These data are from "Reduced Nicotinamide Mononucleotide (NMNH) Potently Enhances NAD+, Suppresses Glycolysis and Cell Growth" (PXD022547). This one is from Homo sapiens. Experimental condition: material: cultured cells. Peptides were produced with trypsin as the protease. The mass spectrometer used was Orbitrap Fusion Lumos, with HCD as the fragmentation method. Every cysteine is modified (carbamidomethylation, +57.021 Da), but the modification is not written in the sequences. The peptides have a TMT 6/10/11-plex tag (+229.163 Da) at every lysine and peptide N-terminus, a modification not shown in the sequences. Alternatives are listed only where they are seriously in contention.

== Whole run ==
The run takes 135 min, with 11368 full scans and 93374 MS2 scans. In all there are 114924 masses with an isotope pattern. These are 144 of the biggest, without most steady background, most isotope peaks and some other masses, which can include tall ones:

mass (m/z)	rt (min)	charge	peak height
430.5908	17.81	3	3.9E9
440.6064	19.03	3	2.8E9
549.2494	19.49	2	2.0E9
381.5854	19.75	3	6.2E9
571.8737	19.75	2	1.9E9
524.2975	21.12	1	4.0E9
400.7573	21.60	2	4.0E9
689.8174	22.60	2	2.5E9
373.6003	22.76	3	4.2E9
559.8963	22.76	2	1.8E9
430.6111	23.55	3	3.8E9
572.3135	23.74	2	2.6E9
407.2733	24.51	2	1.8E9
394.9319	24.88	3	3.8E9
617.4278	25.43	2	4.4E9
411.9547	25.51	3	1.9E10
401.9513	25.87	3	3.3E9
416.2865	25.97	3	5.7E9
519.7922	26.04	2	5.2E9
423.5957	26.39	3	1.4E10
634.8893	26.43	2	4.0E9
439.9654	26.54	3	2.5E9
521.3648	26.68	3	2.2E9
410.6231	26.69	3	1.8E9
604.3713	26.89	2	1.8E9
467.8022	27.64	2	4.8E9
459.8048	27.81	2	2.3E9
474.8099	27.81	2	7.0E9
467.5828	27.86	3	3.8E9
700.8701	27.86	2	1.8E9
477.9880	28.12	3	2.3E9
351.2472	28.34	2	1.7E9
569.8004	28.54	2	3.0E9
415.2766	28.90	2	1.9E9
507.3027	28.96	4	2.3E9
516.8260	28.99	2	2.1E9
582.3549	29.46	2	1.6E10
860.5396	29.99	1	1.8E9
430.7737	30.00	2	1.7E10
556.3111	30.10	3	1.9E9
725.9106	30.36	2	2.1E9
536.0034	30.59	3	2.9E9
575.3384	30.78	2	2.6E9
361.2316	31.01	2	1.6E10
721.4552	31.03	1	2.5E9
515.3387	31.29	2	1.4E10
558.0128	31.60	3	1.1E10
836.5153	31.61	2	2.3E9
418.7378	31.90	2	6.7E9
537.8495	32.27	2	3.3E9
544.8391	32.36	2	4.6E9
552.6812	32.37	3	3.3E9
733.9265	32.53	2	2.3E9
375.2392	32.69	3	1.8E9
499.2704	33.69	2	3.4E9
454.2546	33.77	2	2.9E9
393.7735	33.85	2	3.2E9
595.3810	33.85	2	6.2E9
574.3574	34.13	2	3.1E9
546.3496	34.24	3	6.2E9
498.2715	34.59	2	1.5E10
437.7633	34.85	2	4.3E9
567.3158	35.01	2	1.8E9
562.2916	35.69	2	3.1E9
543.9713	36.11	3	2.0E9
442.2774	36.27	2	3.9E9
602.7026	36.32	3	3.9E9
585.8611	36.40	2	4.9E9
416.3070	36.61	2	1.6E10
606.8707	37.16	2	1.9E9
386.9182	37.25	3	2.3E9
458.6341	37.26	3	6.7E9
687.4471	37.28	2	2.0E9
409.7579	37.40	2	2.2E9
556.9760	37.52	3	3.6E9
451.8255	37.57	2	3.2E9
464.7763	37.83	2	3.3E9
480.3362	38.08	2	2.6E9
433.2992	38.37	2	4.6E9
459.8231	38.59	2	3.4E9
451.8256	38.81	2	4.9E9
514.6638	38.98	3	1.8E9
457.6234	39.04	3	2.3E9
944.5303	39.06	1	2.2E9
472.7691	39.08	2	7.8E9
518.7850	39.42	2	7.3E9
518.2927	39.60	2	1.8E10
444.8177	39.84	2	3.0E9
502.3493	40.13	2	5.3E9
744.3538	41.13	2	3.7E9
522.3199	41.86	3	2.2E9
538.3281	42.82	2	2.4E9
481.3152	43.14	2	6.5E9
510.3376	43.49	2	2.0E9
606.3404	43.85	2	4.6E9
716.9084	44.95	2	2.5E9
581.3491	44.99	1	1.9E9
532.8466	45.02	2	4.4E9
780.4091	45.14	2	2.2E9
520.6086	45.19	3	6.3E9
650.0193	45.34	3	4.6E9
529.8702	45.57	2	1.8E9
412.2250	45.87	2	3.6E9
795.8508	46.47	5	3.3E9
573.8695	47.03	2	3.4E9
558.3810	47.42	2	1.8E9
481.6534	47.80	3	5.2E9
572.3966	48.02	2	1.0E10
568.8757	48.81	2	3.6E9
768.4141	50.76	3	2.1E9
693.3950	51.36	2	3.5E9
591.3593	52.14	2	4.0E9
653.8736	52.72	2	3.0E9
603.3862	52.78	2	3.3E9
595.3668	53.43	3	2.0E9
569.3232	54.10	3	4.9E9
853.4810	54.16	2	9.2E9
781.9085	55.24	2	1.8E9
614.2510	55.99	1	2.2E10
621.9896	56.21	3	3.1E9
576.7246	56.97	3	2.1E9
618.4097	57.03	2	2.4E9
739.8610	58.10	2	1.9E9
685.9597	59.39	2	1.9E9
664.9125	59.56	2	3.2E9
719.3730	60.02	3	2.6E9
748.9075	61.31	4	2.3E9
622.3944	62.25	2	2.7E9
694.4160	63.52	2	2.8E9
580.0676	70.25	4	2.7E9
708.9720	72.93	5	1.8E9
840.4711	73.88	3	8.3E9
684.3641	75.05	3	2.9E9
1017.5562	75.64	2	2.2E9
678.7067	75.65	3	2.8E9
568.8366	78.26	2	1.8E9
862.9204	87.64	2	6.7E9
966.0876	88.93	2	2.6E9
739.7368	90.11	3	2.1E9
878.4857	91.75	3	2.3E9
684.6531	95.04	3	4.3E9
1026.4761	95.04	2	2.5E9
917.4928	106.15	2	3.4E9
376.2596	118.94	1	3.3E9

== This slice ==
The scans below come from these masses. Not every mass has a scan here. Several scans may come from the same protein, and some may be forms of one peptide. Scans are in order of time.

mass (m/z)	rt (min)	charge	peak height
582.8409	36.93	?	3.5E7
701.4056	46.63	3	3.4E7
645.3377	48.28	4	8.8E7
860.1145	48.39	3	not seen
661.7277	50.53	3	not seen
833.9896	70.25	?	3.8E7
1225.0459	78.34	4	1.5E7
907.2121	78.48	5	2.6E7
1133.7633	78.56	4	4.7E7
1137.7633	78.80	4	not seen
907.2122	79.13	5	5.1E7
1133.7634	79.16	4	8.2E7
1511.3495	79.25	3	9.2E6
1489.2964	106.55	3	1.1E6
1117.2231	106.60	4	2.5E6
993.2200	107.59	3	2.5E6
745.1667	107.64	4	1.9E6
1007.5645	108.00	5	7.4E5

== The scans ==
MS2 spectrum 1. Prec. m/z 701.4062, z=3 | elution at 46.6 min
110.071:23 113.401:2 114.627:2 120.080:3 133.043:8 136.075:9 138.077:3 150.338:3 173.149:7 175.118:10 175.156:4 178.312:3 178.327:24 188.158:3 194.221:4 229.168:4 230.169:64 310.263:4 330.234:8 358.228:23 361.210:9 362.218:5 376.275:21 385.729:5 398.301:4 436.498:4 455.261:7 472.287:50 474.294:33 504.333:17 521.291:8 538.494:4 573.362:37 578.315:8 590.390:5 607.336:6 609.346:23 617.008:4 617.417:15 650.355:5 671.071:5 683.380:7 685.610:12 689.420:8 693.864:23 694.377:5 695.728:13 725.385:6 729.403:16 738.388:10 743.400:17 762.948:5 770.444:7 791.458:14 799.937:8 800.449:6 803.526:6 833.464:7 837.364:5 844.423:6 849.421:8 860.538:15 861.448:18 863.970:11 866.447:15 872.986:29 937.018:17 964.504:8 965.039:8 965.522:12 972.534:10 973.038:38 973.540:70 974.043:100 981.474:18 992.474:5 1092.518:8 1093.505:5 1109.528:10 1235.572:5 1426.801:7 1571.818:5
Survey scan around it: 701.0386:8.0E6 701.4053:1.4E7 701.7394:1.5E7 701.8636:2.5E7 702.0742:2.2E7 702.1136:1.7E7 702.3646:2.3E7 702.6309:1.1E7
Peak assignments: 376.275 is y1 +K, 504.333 is y2 +Q, 617.417 is y3 +I, 803.526 is y5 +SV, 860.538 is y6 +G, 689.420 is y8 2+ +CK, 762.948 is y9 2+ +F, 791.458 is y10 2+ +G, 872.986 is y11 2+ +Y, 358.228 is b1 +Q, 521.291 is b2 +Y, 578.315 is b3 +G, 725.385 is b4 +F, 650.355 is b7 2+ +CKG, 693.864 is b8 2+ +S, 743.400 is b9 2+ +V, 799.937 is b10 2+ +I, 863.970 is b11 2+ +Q, 330.234 is a1, 695.728 is precursor-NH3 3+, 120.080 is F immonium, 133.043 is C(cam) immonium, 136.075 is Y immonium, 230.169 is cleaved tag
What it could be: {"QYGFCKGSVIQK": "99%"}
Source protein: Alpha-2-HS-glycoprotein (AHSG, P12763, Bos taurus), a common contaminant
Apparently also in the isolation window: MLVQCMQDQEHPSIR, 3+, precursor 701.01. Ions: 175.118 is y1, 472.287 is y4, 474.294 is b2, 573.362 is b3, 609.346 is y5, 738.388 is y6, 861.448 is b5, 866.447 is y7, 981.474 is y8, 1109.528 is y9, 1235.572 is b8

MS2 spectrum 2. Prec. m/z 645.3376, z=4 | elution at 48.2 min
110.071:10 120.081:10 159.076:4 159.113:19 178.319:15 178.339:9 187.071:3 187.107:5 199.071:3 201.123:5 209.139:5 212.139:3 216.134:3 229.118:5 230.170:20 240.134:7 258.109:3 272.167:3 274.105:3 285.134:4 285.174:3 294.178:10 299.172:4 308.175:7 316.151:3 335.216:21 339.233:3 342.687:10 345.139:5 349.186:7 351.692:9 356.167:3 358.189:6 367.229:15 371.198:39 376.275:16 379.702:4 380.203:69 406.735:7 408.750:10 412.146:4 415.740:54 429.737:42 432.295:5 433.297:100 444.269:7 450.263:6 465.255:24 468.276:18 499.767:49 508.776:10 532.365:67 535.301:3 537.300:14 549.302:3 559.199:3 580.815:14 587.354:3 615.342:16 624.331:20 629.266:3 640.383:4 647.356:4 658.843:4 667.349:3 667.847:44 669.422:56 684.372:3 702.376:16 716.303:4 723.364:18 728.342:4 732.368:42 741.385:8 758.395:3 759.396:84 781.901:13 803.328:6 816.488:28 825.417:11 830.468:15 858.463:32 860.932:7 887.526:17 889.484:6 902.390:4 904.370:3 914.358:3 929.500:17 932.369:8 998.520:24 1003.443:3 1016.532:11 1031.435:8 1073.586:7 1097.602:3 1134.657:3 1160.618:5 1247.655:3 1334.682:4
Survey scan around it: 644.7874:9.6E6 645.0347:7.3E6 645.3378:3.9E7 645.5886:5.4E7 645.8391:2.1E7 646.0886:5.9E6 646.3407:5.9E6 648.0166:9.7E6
Peak assignments: 376.275 is y1 +K, 433.297 is y2 +G, 532.365 is y3 +V, 669.422 is y4 +H, 335.216 is y4 2+, 816.488 is y5 +F, 408.750 is y5 2+, 887.526 is y6 +A, 444.269 is y6 2+, 1073.586 is y8 +GE, 537.300 is y8 2+, 1160.618 is y9 +S, 580.815 is y9 2+, 1247.655 is y10 +S, 624.331 is y10 2+, 1334.682 is y11 +S, 667.847 is y11 2+, 732.368 is y12 2+ +E, 825.417 is y14 2+ +SV, 860.932 is y15 2+ +A, 367.229 is b1 +H, 468.276 is b2 +T, 615.342 is b3 +F, 308.175 is b3 2+, 702.376 is b4 +S, 351.692 is b4 2+, 759.396 is b5 +G, 380.203 is b5 2+, 858.463 is b6 +V, 429.737 is b6 2+, 929.500 is b7 +A, 465.255 is b7 2+, 1016.532 is b8 +S, 508.776 is b8 2+, 658.843 is y11-H2O 2+, 723.364 is y12-H2O 2+, 450.263 is b2-H2O, 299.172 is b3-H2O 2+, 684.372 is b4-H2O, 342.687 is b4-H2O 2+, 741.385 is b5-H2O, 371.198 is b5-H2O 2+, 998.520 is b8-H2O, 499.767 is b8-H2O 2+, 1097.602 is b9-H2O, 549.302 is b9-H2O 2+, 339.233 is a1, 587.354 is a3, 830.468 is a6, 159.076 is internal AS, 159.113 is internal SV-CO, 187.071 is internal GE, 187.107 is internal SV, 201.123 is internal VE-CO, 229.118 is internal VE, 258.109 is internal GEA, 274.105 is internal SGE, 285.134 is internal FH, 316.151 is internal SVE, 345.139 is internal SGEA, 110.071 is H immonium, 120.081 is F immonium, 230.170 is cleaved tag
What it could be: {"HTFSGVASVESSSGEAFHVGK": "99%"}
Source protein: Alpha-2-HS-glycoprotein (AHSG, P12763, Bos taurus), a common contaminant

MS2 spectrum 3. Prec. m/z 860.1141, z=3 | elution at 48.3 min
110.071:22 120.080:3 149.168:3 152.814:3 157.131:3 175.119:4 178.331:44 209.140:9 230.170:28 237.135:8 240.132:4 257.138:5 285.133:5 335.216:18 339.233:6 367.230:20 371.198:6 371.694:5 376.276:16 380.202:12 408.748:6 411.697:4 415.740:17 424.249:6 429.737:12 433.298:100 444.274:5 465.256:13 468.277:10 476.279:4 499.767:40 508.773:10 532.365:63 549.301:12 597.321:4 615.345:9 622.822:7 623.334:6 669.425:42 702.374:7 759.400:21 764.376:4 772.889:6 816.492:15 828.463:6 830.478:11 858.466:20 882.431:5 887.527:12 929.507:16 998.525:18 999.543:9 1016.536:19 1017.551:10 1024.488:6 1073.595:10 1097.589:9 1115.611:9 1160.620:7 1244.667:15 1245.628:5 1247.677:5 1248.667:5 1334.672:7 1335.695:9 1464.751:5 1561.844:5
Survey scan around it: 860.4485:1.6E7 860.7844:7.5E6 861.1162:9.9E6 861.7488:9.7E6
The same neutral mass as scan 2, at another charge and at about the same time. Shared peaks include that scan's y4, y4 2+, y5, y5 2+, y6, y6 2+, y8 and y9.
Peak assignments: 376.276 is y1 +K, 433.298 is y2 +G, 532.365 is y3 +V, 669.425 is y4 +H, 335.216 is y4 2+, 816.492 is y5 +F, 408.748 is y5 2+, 887.527 is y6 +A, 444.274 is y6 2+, 1073.595 is y8 +GE, 1160.620 is y9 +S, 367.230 is b1 +H, 468.277 is b2 +T, 615.345 is b3 +F, 702.374 is b4 +S, 759.400 is b5 +G, 380.202 is b5 2+, 858.466 is b6 +V, 429.737 is b6 2+, 929.507 is b7 +A, 465.256 is b7 2+, 1016.536 is b8 +S, 508.773 is b8 2+, 1115.611 is b9 +V, 622.822 is b10 2+ +E, 999.543 is y7-NH3, 371.198 is b5-H2O 2+, 998.525 is b8-H2O, 499.767 is b8-H2O 2+, 1097.589 is b9-H2O, 549.301 is b9-H2O 2+, 772.889 is b14-H2O 2+, 339.233 is a1, 830.478 is a6, 209.140 is internal HV-CO, 237.135 is internal HV, 257.138 is internal FH-CO, 285.133 is internal FH, 110.071 is H immonium, 120.080 is F immonium, 230.170 is cleaved tag
What it could be: {"HTFSGVASVESSSGEAFHVGK": "99%"}
Source protein: Alpha-2-HS-glycoprotein (AHSG, P12763, Bos taurus), a common contaminant

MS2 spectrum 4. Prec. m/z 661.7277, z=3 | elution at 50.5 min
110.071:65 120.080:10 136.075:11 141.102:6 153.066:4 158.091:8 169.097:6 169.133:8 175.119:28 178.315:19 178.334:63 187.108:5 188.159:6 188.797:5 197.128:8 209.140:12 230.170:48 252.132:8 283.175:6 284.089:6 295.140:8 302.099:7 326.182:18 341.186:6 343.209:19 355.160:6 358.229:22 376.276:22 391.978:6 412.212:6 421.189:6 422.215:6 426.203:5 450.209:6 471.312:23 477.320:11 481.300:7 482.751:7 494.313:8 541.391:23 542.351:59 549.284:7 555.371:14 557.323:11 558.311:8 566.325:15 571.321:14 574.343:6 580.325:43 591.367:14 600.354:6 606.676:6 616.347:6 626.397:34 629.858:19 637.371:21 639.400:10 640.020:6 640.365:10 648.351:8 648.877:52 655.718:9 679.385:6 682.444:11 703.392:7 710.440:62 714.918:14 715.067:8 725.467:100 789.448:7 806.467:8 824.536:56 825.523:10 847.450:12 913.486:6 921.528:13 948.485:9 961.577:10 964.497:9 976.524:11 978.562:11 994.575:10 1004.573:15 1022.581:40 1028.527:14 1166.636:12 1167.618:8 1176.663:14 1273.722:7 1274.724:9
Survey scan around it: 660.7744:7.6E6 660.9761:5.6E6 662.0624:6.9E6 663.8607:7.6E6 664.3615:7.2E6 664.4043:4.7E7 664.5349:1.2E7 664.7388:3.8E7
Peak assignments: 175.119 is y1 +R, 343.209 is y3 +PA, 626.397 is y6 +ALV, 725.467 is y7 +V, 824.536 is y8 +V, 481.300 is y9 2+ +H, 1273.722 is y13, 637.371 is y13 2+, 358.229 is b1 +Q, 471.312 is b2 +L, 542.351 is b3 +A, 639.400 is b4 +P, 710.440 is b5 +A, 921.528 is b8 +PGG, 1022.581 is b9 +T, 580.325 is b10 2+ +H, 629.858 is b11 2+ +V, 679.385 is b12 2+ +V, 714.918 is b13 2+ +A, 158.091 is y1-NH3, 326.182 is y3-NH3, 1004.573 is b9-H2O, 571.321 is b10-H2O 2+, 682.444 is a5, 655.718 is precursor-H2O 3+, 141.102 is internal AP-CO, 169.097 is internal AP, 169.133 is internal VP-CO, 197.128 is internal VP, 450.209 is internal PGGTH, 110.071 is H immonium, 230.170 is cleaved tag, 1274.724 is y13 13C
What it could be: {"QLAPAPGGTHVVALVPAR": "99%"}
Source protein: WD repeat-containing protein 81 (WDR81, Q562E7)

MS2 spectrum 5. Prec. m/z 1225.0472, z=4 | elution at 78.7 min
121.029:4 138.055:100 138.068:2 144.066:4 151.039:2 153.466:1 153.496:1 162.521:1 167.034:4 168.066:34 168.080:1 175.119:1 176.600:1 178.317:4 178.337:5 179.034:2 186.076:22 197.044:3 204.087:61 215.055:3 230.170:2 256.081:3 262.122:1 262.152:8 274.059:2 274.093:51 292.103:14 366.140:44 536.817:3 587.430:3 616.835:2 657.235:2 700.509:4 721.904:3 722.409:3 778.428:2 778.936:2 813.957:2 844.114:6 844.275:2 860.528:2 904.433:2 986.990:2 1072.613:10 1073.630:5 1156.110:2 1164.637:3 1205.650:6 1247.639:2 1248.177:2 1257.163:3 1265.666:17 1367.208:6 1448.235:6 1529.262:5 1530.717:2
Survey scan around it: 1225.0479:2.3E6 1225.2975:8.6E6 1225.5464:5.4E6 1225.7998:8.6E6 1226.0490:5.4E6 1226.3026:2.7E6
Peak assignments: 175.119 is y1 +R, 262.152 is y2 +S, 587.430 is b1 +K, 700.509 is b2 +L, 860.528 is b3 +C, 1072.613 is b5 +PD, 536.817 is b5 2+, 616.835 is b6 2+ +C, 721.904 is b8 2+ +PL, 778.428 is b9 2+ +L, 813.957 is b10 2+ +A, 138.055 is oxonium HexNAc fragment, 144.066 is oxonium HexNAc fragment, 168.066 is oxonium HexNAc-2H2O, 186.076 is oxonium HexNAc-H2O, 204.087 is oxonium HexNAc, 274.093 is oxonium NeuAc-H2O, 292.103 is oxonium NeuAc, 366.140 is oxonium HexHexNAc, 657.235 is oxonium HexHexNAcNeuAc, 844.114 is Y1 3+, 1265.666 is Y1 2+, 1367.208 is Y2 2+, 1448.235 is Y3 2+, 1529.262 is Y4 2+, 230.170 is cleaved tag, 722.409 is b8 2+ 13C, 778.936 is b9 2+ 13C
What it could be: {"KLCPDCPLLAPLN[+2569.9046]DSR": "90%"}
Source protein: Alpha-2-HS-glycoprotein (AHSG, P12763, Bos taurus), a common contaminant

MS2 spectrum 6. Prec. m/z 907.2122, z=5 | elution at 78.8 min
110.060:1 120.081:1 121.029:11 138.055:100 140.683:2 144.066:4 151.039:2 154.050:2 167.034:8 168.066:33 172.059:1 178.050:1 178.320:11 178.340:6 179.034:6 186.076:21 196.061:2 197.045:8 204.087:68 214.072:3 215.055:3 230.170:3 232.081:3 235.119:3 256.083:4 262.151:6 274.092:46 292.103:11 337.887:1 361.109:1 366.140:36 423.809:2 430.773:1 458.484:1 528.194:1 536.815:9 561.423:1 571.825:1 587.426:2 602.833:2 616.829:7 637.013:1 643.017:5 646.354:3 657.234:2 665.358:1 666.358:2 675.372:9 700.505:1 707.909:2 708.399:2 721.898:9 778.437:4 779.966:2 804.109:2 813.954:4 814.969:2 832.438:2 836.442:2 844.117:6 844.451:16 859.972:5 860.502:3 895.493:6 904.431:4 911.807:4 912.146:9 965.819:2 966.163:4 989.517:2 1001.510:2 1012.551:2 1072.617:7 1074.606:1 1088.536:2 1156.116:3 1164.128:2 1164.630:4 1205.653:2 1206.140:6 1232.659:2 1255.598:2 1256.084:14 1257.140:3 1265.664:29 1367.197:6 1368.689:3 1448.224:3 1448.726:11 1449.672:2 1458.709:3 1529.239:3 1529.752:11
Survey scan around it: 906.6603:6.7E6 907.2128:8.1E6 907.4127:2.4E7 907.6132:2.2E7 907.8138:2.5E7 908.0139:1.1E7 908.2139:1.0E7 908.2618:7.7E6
Peak assignments: 262.151 is y2 +SR, 587.426 is b1 +K, 700.505 is b2 +L, 430.773 is b3 2+ +C, 1072.617 is b5 +PD, 536.815 is b5 2+, 1232.659 is b6 +C, 616.829 is b6 2+, 665.358 is b7 2+ +P, 721.898 is b8 2+ +L, 778.437 is b9 2+ +L, 813.954 is b10 2+ +A, 138.055 is oxonium HexNAc fragment, 144.066 is oxonium HexNAc fragment, 168.066 is oxonium HexNAc-2H2O, 186.076 is oxonium HexNAc-H2O, 204.087 is oxonium HexNAc, 274.092 is oxonium NeuAc-H2O, 292.103 is oxonium NeuAc, 366.140 is oxonium HexHexNAc, 528.194 is oxonium Hex2HexNAc, 657.234 is oxonium HexHexNAcNeuAc, 844.117 is Y1 3+, 911.807 is Y2 3+, 965.819 is Y3 3+, 1164.128 is Y0 2+, 1265.664 is Y1 2+, 1367.197 is Y2 2+, 1448.224 is Y3 2+, 1529.239 is Y4 2+, 230.170 is cleaved tag, 844.451 is Y1 3+ 13C, 912.146 is Y2 3+ 13C, 1164.630 is Y0 2+ 13C, 1529.752 is Y4 2+ 13C
What it could be: {"KLCPDCPLLAPLN[+2204.7724]DSR": "90%"}
Source protein: Alpha-2-HS-glycoprotein (AHSG, P12763, Bos taurus), a common contaminant

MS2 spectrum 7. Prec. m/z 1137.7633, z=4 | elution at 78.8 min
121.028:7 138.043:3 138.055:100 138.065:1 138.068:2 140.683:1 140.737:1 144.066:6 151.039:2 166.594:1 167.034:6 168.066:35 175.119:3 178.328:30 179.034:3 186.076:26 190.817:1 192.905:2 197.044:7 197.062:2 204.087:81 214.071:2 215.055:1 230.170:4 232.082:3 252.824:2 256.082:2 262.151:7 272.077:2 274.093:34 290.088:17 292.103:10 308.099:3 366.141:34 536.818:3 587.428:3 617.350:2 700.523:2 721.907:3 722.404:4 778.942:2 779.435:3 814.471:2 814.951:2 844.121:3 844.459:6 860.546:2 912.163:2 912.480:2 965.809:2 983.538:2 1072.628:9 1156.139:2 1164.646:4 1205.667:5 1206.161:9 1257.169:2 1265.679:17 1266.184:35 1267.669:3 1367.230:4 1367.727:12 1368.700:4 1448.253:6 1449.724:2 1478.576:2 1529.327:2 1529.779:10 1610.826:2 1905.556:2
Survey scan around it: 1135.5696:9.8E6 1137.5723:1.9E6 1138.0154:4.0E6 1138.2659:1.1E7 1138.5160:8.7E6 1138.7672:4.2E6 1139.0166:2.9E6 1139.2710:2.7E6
Peak assignments: 175.119 is y1 +R, 262.151 is y2 +S, 587.428 is b1 +K, 700.523 is b2 +L, 860.546 is b3 +C, 1072.628 is b5 +PD, 536.818 is b5 2+, 721.907 is b8 2+ +CPL, 1449.724 is y13-H2O, 138.055 is oxonium HexNAc fragment, 144.066 is oxonium HexNAc fragment, 168.066 is oxonium HexNAc-2H2O, 186.076 is oxonium HexNAc-H2O, 204.087 is oxonium HexNAc, 274.093 is oxonium NeuAc-H2O, 290.088 is oxonium NeuGc-H2O, 292.103 is oxonium NeuAc, 308.099 is oxonium NeuGc, 366.141 is oxonium HexHexNAc, 844.121 is Y1 3+, 1265.679 is Y1 2+, 1367.230 is Y2 2+, 1448.253 is Y3 2+, 230.170 is cleaved tag, 722.404 is b8 2+ 13C, 844.459 is Y1 3+ 13C, 1266.184 is Y1 2+ 13C, 1367.727 is Y2 2+ 13C
What it could be: {"KLCPDCPLLAPLN[+2220.7674]DSR": "90%"}
Source protein: Alpha-2-HS-glycoprotein (AHSG, P12763, Bos taurus), a common contaminant

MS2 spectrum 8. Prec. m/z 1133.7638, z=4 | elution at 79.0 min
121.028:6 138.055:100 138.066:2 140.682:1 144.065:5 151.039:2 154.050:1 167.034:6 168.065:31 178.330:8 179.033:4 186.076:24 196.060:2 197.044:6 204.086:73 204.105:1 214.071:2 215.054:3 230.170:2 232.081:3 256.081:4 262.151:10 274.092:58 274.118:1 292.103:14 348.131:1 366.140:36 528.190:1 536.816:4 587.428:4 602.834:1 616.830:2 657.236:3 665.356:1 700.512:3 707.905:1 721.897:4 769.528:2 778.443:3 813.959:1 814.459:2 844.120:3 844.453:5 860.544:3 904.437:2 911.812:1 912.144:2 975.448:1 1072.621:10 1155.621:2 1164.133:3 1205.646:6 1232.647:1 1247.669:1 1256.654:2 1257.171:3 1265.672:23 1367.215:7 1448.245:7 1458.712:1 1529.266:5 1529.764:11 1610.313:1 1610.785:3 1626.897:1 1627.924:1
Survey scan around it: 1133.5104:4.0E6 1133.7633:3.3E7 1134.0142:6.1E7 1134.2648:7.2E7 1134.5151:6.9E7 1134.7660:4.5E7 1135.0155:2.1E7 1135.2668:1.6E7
Peak assignments: 262.151 is y2 +SR, 587.428 is b1 +K, 700.512 is b2 +L, 860.544 is b3 +C, 1072.621 is b5 +PD, 536.816 is b5 2+, 1232.647 is b6 +C, 616.830 is b6 2+, 665.356 is b7 2+ +P, 721.897 is b8 2+ +L, 778.443 is b9 2+ +L, 1626.897 is b10 +A, 813.959 is b10 2+, 138.055 is oxonium HexNAc fragment, 144.065 is oxonium HexNAc fragment, 168.065 is oxonium HexNAc-2H2O, 186.076 is oxonium HexNAc-H2O, 204.086 is oxonium HexNAc, 274.092 is oxonium NeuAc-H2O, 292.103 is oxonium NeuAc, 366.140 is oxonium HexHexNAc, 528.190 is oxonium Hex2HexNAc, 657.236 is oxonium HexHexNAcNeuAc, 844.120 is Y1 3+, 911.812 is Y2 3+, 1164.133 is Y0 2+, 1265.672 is Y1 2+, 1367.215 is Y2 2+, 1448.245 is Y3 2+, 1529.266 is Y4 2+, 230.170 is cleaved tag, 814.459 is b10 2+ 13C, 844.453 is Y1 3+ 13C, 912.144 is Y2 3+ 13C, 1529.764 is Y4 2+ 13C
What it could be: {"KLCPDCPLLAPLN[+2204.7724]DSR": "90%"}
Source protein: Alpha-2-HS-glycoprotein (AHSG, P12763, Bos taurus), a common contaminant

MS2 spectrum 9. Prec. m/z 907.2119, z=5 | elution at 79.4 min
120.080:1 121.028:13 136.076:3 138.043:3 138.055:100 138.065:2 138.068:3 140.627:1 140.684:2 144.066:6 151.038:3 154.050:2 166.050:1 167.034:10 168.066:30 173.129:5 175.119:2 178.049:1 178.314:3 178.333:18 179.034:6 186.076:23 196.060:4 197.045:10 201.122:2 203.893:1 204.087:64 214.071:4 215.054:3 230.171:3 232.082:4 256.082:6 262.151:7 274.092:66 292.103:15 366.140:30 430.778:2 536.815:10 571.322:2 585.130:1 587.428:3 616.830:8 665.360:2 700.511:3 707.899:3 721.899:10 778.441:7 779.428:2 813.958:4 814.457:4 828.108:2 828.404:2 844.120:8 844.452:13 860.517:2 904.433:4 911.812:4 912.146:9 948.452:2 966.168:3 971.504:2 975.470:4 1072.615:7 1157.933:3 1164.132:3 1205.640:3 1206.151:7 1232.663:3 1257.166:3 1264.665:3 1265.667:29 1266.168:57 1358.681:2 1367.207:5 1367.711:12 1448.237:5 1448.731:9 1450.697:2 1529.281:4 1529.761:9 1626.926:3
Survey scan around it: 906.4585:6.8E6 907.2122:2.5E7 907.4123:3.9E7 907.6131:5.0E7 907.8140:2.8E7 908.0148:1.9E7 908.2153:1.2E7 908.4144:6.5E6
Peak assignments: 175.119 is y1 +R, 262.151 is y2 +S, 587.428 is b1 +K, 700.511 is b2 +L, 430.778 is b3 2+ +C, 1072.615 is b5 +PD, 536.815 is b5 2+, 1232.663 is b6 +C, 616.830 is b6 2+, 665.360 is b7 2+ +P, 721.899 is b8 2+ +L, 778.441 is b9 2+ +L, 1626.926 is b10 +A, 813.958 is b10 2+, 1450.697 is y13-NH3, 138.055 is oxonium HexNAc fragment, 144.066 is oxonium HexNAc fragment, 168.066 is oxonium HexNAc-2H2O, 186.076 is oxonium HexNAc-H2O, 204.087 is oxonium HexNAc, 274.092 is oxonium NeuAc-H2O, 292.103 is oxonium NeuAc, 366.140 is oxonium HexHexNAc, 844.120 is Y1 3+, 911.812 is Y2 3+, 1164.132 is Y0 2+, 1265.667 is Y1 2+, 1367.207 is Y2 2+, 1448.237 is Y3 2+, 1529.281 is Y4 2+, 230.171 is cleaved tag, 814.457 is b10 2+ 13C, 844.452 is Y1 3+ 13C, 912.146 is Y2 3+ 13C, 1266.168 is Y1 2+ 13C, 1367.711 is Y2 2+ 13C, 1448.731 is Y3 2+ 13C
What it could be: {"KLCPDCPLLAPLN[+2204.7724]DSR": "90%"}
Source protein: Alpha-2-HS-glycoprotein (AHSG, P12763, Bos taurus), a common contaminant

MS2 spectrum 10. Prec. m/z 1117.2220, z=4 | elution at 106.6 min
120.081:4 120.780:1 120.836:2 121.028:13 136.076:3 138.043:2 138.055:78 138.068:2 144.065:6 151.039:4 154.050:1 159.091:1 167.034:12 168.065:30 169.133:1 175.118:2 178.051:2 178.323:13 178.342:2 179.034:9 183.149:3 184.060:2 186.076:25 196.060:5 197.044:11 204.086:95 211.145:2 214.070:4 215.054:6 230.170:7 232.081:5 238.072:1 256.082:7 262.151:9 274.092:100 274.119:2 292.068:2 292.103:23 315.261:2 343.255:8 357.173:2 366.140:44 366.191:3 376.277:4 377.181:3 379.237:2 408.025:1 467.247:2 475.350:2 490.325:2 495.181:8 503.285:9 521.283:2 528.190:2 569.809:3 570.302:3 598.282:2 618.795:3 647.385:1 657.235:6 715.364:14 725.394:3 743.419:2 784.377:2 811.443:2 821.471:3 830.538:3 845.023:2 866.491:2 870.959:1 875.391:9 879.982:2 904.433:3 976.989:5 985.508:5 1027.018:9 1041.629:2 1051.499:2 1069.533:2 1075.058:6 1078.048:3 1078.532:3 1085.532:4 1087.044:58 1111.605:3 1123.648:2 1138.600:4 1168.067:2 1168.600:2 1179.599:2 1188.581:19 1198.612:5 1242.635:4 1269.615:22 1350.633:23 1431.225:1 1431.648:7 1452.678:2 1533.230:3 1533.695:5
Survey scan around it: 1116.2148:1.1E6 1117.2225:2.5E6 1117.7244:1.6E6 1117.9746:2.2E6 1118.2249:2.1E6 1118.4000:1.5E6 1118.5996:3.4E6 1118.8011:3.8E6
Peak assignments: 175.118 is y1 +R, 262.151 is y2 +S, 377.181 is y3 +D, 343.255 is b1 +L, 503.285 is b2 +C, 715.364 is b4 +PD, 875.391 is b5 +C, 1085.532 is b7 +PL, 1198.612 is b8 +L, 315.261 is a1, 138.055 is oxonium HexNAc fragment, 144.065 is oxonium HexNAc fragment, 168.065 is oxonium HexNAc-2H2O, 186.076 is oxonium HexNAc-H2O, 204.086 is oxonium HexNAc, 274.092 is oxonium NeuAc-H2O, 292.103 is oxonium NeuAc, 366.140 is oxonium HexHexNAc, 528.190 is oxonium Hex2HexNAc, 657.235 is oxonium HexHexNAcNeuAc, 985.508 is Y0 2+, 1087.044 is Y1 2+, 1188.581 is Y2 2+, 1269.615 is Y3 2+, 1350.633 is Y4 2+, 183.149 is internal PL-CO, 211.145 is internal PL, 230.170 is cleaved tag
What it could be: {"LCPDCPLLAPLN[+2495.8679]DSR": "90%"}
Source protein: Alpha-2-HS-glycoprotein (AHSG, P12763, Bos taurus), a common contaminant

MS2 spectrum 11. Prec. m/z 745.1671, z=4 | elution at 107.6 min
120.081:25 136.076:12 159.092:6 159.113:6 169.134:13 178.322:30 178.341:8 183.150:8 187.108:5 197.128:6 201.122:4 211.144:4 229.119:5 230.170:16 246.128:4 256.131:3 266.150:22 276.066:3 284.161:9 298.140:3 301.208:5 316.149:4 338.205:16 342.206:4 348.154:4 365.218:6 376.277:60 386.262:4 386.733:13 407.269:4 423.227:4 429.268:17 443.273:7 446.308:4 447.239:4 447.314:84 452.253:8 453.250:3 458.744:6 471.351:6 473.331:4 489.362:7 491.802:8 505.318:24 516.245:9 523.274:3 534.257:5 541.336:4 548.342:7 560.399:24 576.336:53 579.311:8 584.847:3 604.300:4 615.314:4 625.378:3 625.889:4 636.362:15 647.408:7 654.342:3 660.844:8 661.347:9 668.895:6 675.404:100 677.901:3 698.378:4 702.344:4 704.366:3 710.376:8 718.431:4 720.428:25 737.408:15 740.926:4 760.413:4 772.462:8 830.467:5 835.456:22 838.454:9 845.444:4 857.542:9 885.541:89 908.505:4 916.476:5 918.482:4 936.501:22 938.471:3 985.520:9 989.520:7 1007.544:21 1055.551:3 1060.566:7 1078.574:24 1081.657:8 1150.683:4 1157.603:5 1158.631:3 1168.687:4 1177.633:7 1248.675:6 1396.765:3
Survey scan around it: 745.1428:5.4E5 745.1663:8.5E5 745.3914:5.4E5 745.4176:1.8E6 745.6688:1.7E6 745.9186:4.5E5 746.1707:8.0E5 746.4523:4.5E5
Peak assignments: 376.277 is y1 +K, 447.314 is y2 +A, 560.399 is y3 +I, 720.428 is y4 +C, 835.456 is y5 +D, 936.501 is y6 +T, 1007.544 is y7 +A, 1078.574 is y8 +A, 1177.633 is y9 +V, 1248.675 is y10 +A, 698.378 is y11 2+ +F, 301.208 is b1 +A, 429.268 is b2 +Q, 576.336 is b3 +F, 675.404 is b4 +V, 772.462 is b5 +P, 885.541 is b6 +L, 1081.657 is b8 +PV, 1168.687 is b9 +S, 918.482 is y6-H2O, 989.520 is y7-H2O, 1060.566 is y8-H2O, 1150.683 is b9-H2O, 548.342 is a3, 647.408 is a4, 857.542 is a6, 159.113 is internal VS-CO, 169.134 is internal VP-CO, 183.150 is internal PL-CO, 187.108 is internal VS, 197.128 is internal VP, 201.122 is internal VE-CO, 211.144 is internal PL, 229.119 is internal VE, 266.150 is internal PVS-H2O, 276.066 is internal DC, 284.161 is internal PVS, 298.140 is internal SVE-H2O, 316.149 is internal SVE, 348.154 is internal EFA, 407.269 is internal VPLP, 120.081 is F immonium, 230.170 is cleaved tag
What it could be: {"AQFVPLPVSVSVEFAVAATDCIAK": "99%"}
Source protein: Alpha-2-HS-glycoprotein (AHSG, P12763, Bos taurus), a common contaminant

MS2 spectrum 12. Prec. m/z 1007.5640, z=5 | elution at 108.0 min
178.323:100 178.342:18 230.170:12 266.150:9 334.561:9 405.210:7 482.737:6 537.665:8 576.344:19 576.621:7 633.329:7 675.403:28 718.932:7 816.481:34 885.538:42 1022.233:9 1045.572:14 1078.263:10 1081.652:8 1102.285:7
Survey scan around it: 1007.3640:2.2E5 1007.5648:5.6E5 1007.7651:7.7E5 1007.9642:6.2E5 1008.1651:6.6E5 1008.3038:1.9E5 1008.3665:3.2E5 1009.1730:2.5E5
Peak assignments: 816.481 is y10 2+, 1078.263 is y23 3+, 675.403 is b4, 885.538 is b6 +PL, 1081.652 is b8 +PV, 230.170 is cleaved tag
What it could be: {"AQFVPLPVSVSVEFAVAATDCIAKEVVDPTKCNLLAEK via the M+1 peak": "60%"}
Source protein: Alpha-2-HS-glycoprotein (AHSG, P12763, Bos taurus), a common contaminant, if the peptide is right

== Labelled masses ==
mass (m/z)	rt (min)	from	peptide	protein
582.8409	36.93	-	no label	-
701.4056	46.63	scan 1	QYGFCKGSVIQK	AHSG of Bos taurus, a contaminant
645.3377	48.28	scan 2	HTFSGVASVESSSGEAFHVGK	AHSG of Bos taurus, a contaminant
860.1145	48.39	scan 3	HTFSGVASVESSSGEAFHVGK	AHSG of Bos taurus, a contaminant
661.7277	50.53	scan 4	QLAPAPGGTHVVALVPAR	WDR81
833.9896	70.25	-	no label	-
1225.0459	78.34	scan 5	KLCPDCPLLAPLN[+2569.9046]DSR	AHSG of Bos taurus, a contaminant
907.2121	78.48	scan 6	KLCPDCPLLAPLN[+2204.7724]DSR	AHSG of Bos taurus, a contaminant
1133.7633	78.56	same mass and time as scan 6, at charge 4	KLCPDCPLLAPLN[+2204.7724]DSR	AHSG of Bos taurus, a contaminant
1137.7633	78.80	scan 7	KLCPDCPLLAPLN[+2220.7674]DSR	AHSG of Bos taurus, a contaminant
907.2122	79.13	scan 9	KLCPDCPLLAPLN[+2204.7724]DSR	AHSG of Bos taurus, a contaminant
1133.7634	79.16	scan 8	KLCPDCPLLAPLN[+2204.7724]DSR	AHSG of Bos taurus, a contaminant
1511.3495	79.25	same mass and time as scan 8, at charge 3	KLCPDCPLLAPLN[+2204.7724]DSR	AHSG of Bos taurus, a contaminant
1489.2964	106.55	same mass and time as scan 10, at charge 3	LCPDCPLLAPLN[+2495.8679]DSR	AHSG of Bos taurus, a contaminant
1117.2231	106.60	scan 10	LCPDCPLLAPLN[+2495.8679]DSR	AHSG of Bos taurus, a contaminant
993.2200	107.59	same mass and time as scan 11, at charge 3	AQFVPLPVSVSVEFAVAATDCIAK	AHSG of Bos taurus, a contaminant
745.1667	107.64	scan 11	AQFVPLPVSVSVEFAVAATDCIAK	AHSG of Bos taurus, a contaminant
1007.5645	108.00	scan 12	AQFVPLPVSVSVEFAVAATDCIAKEVVDPTKCNLLAEK via the M+1 peak (uncertain)	AHSG of Bos taurus, a contaminant, if the peptide is right

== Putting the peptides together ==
- Scans 1, 2, 3, 5, 6, 7, 8, 9, 10 and 11: 5 peptides of Alpha-2-HS-glycoprotein (AHSG, P12763, Bos taurus), a common contaminant. These scans cover residues 144-159, 188-211, 226-237 and 313-333 of its 359 residues. Scan 12 may belong here too.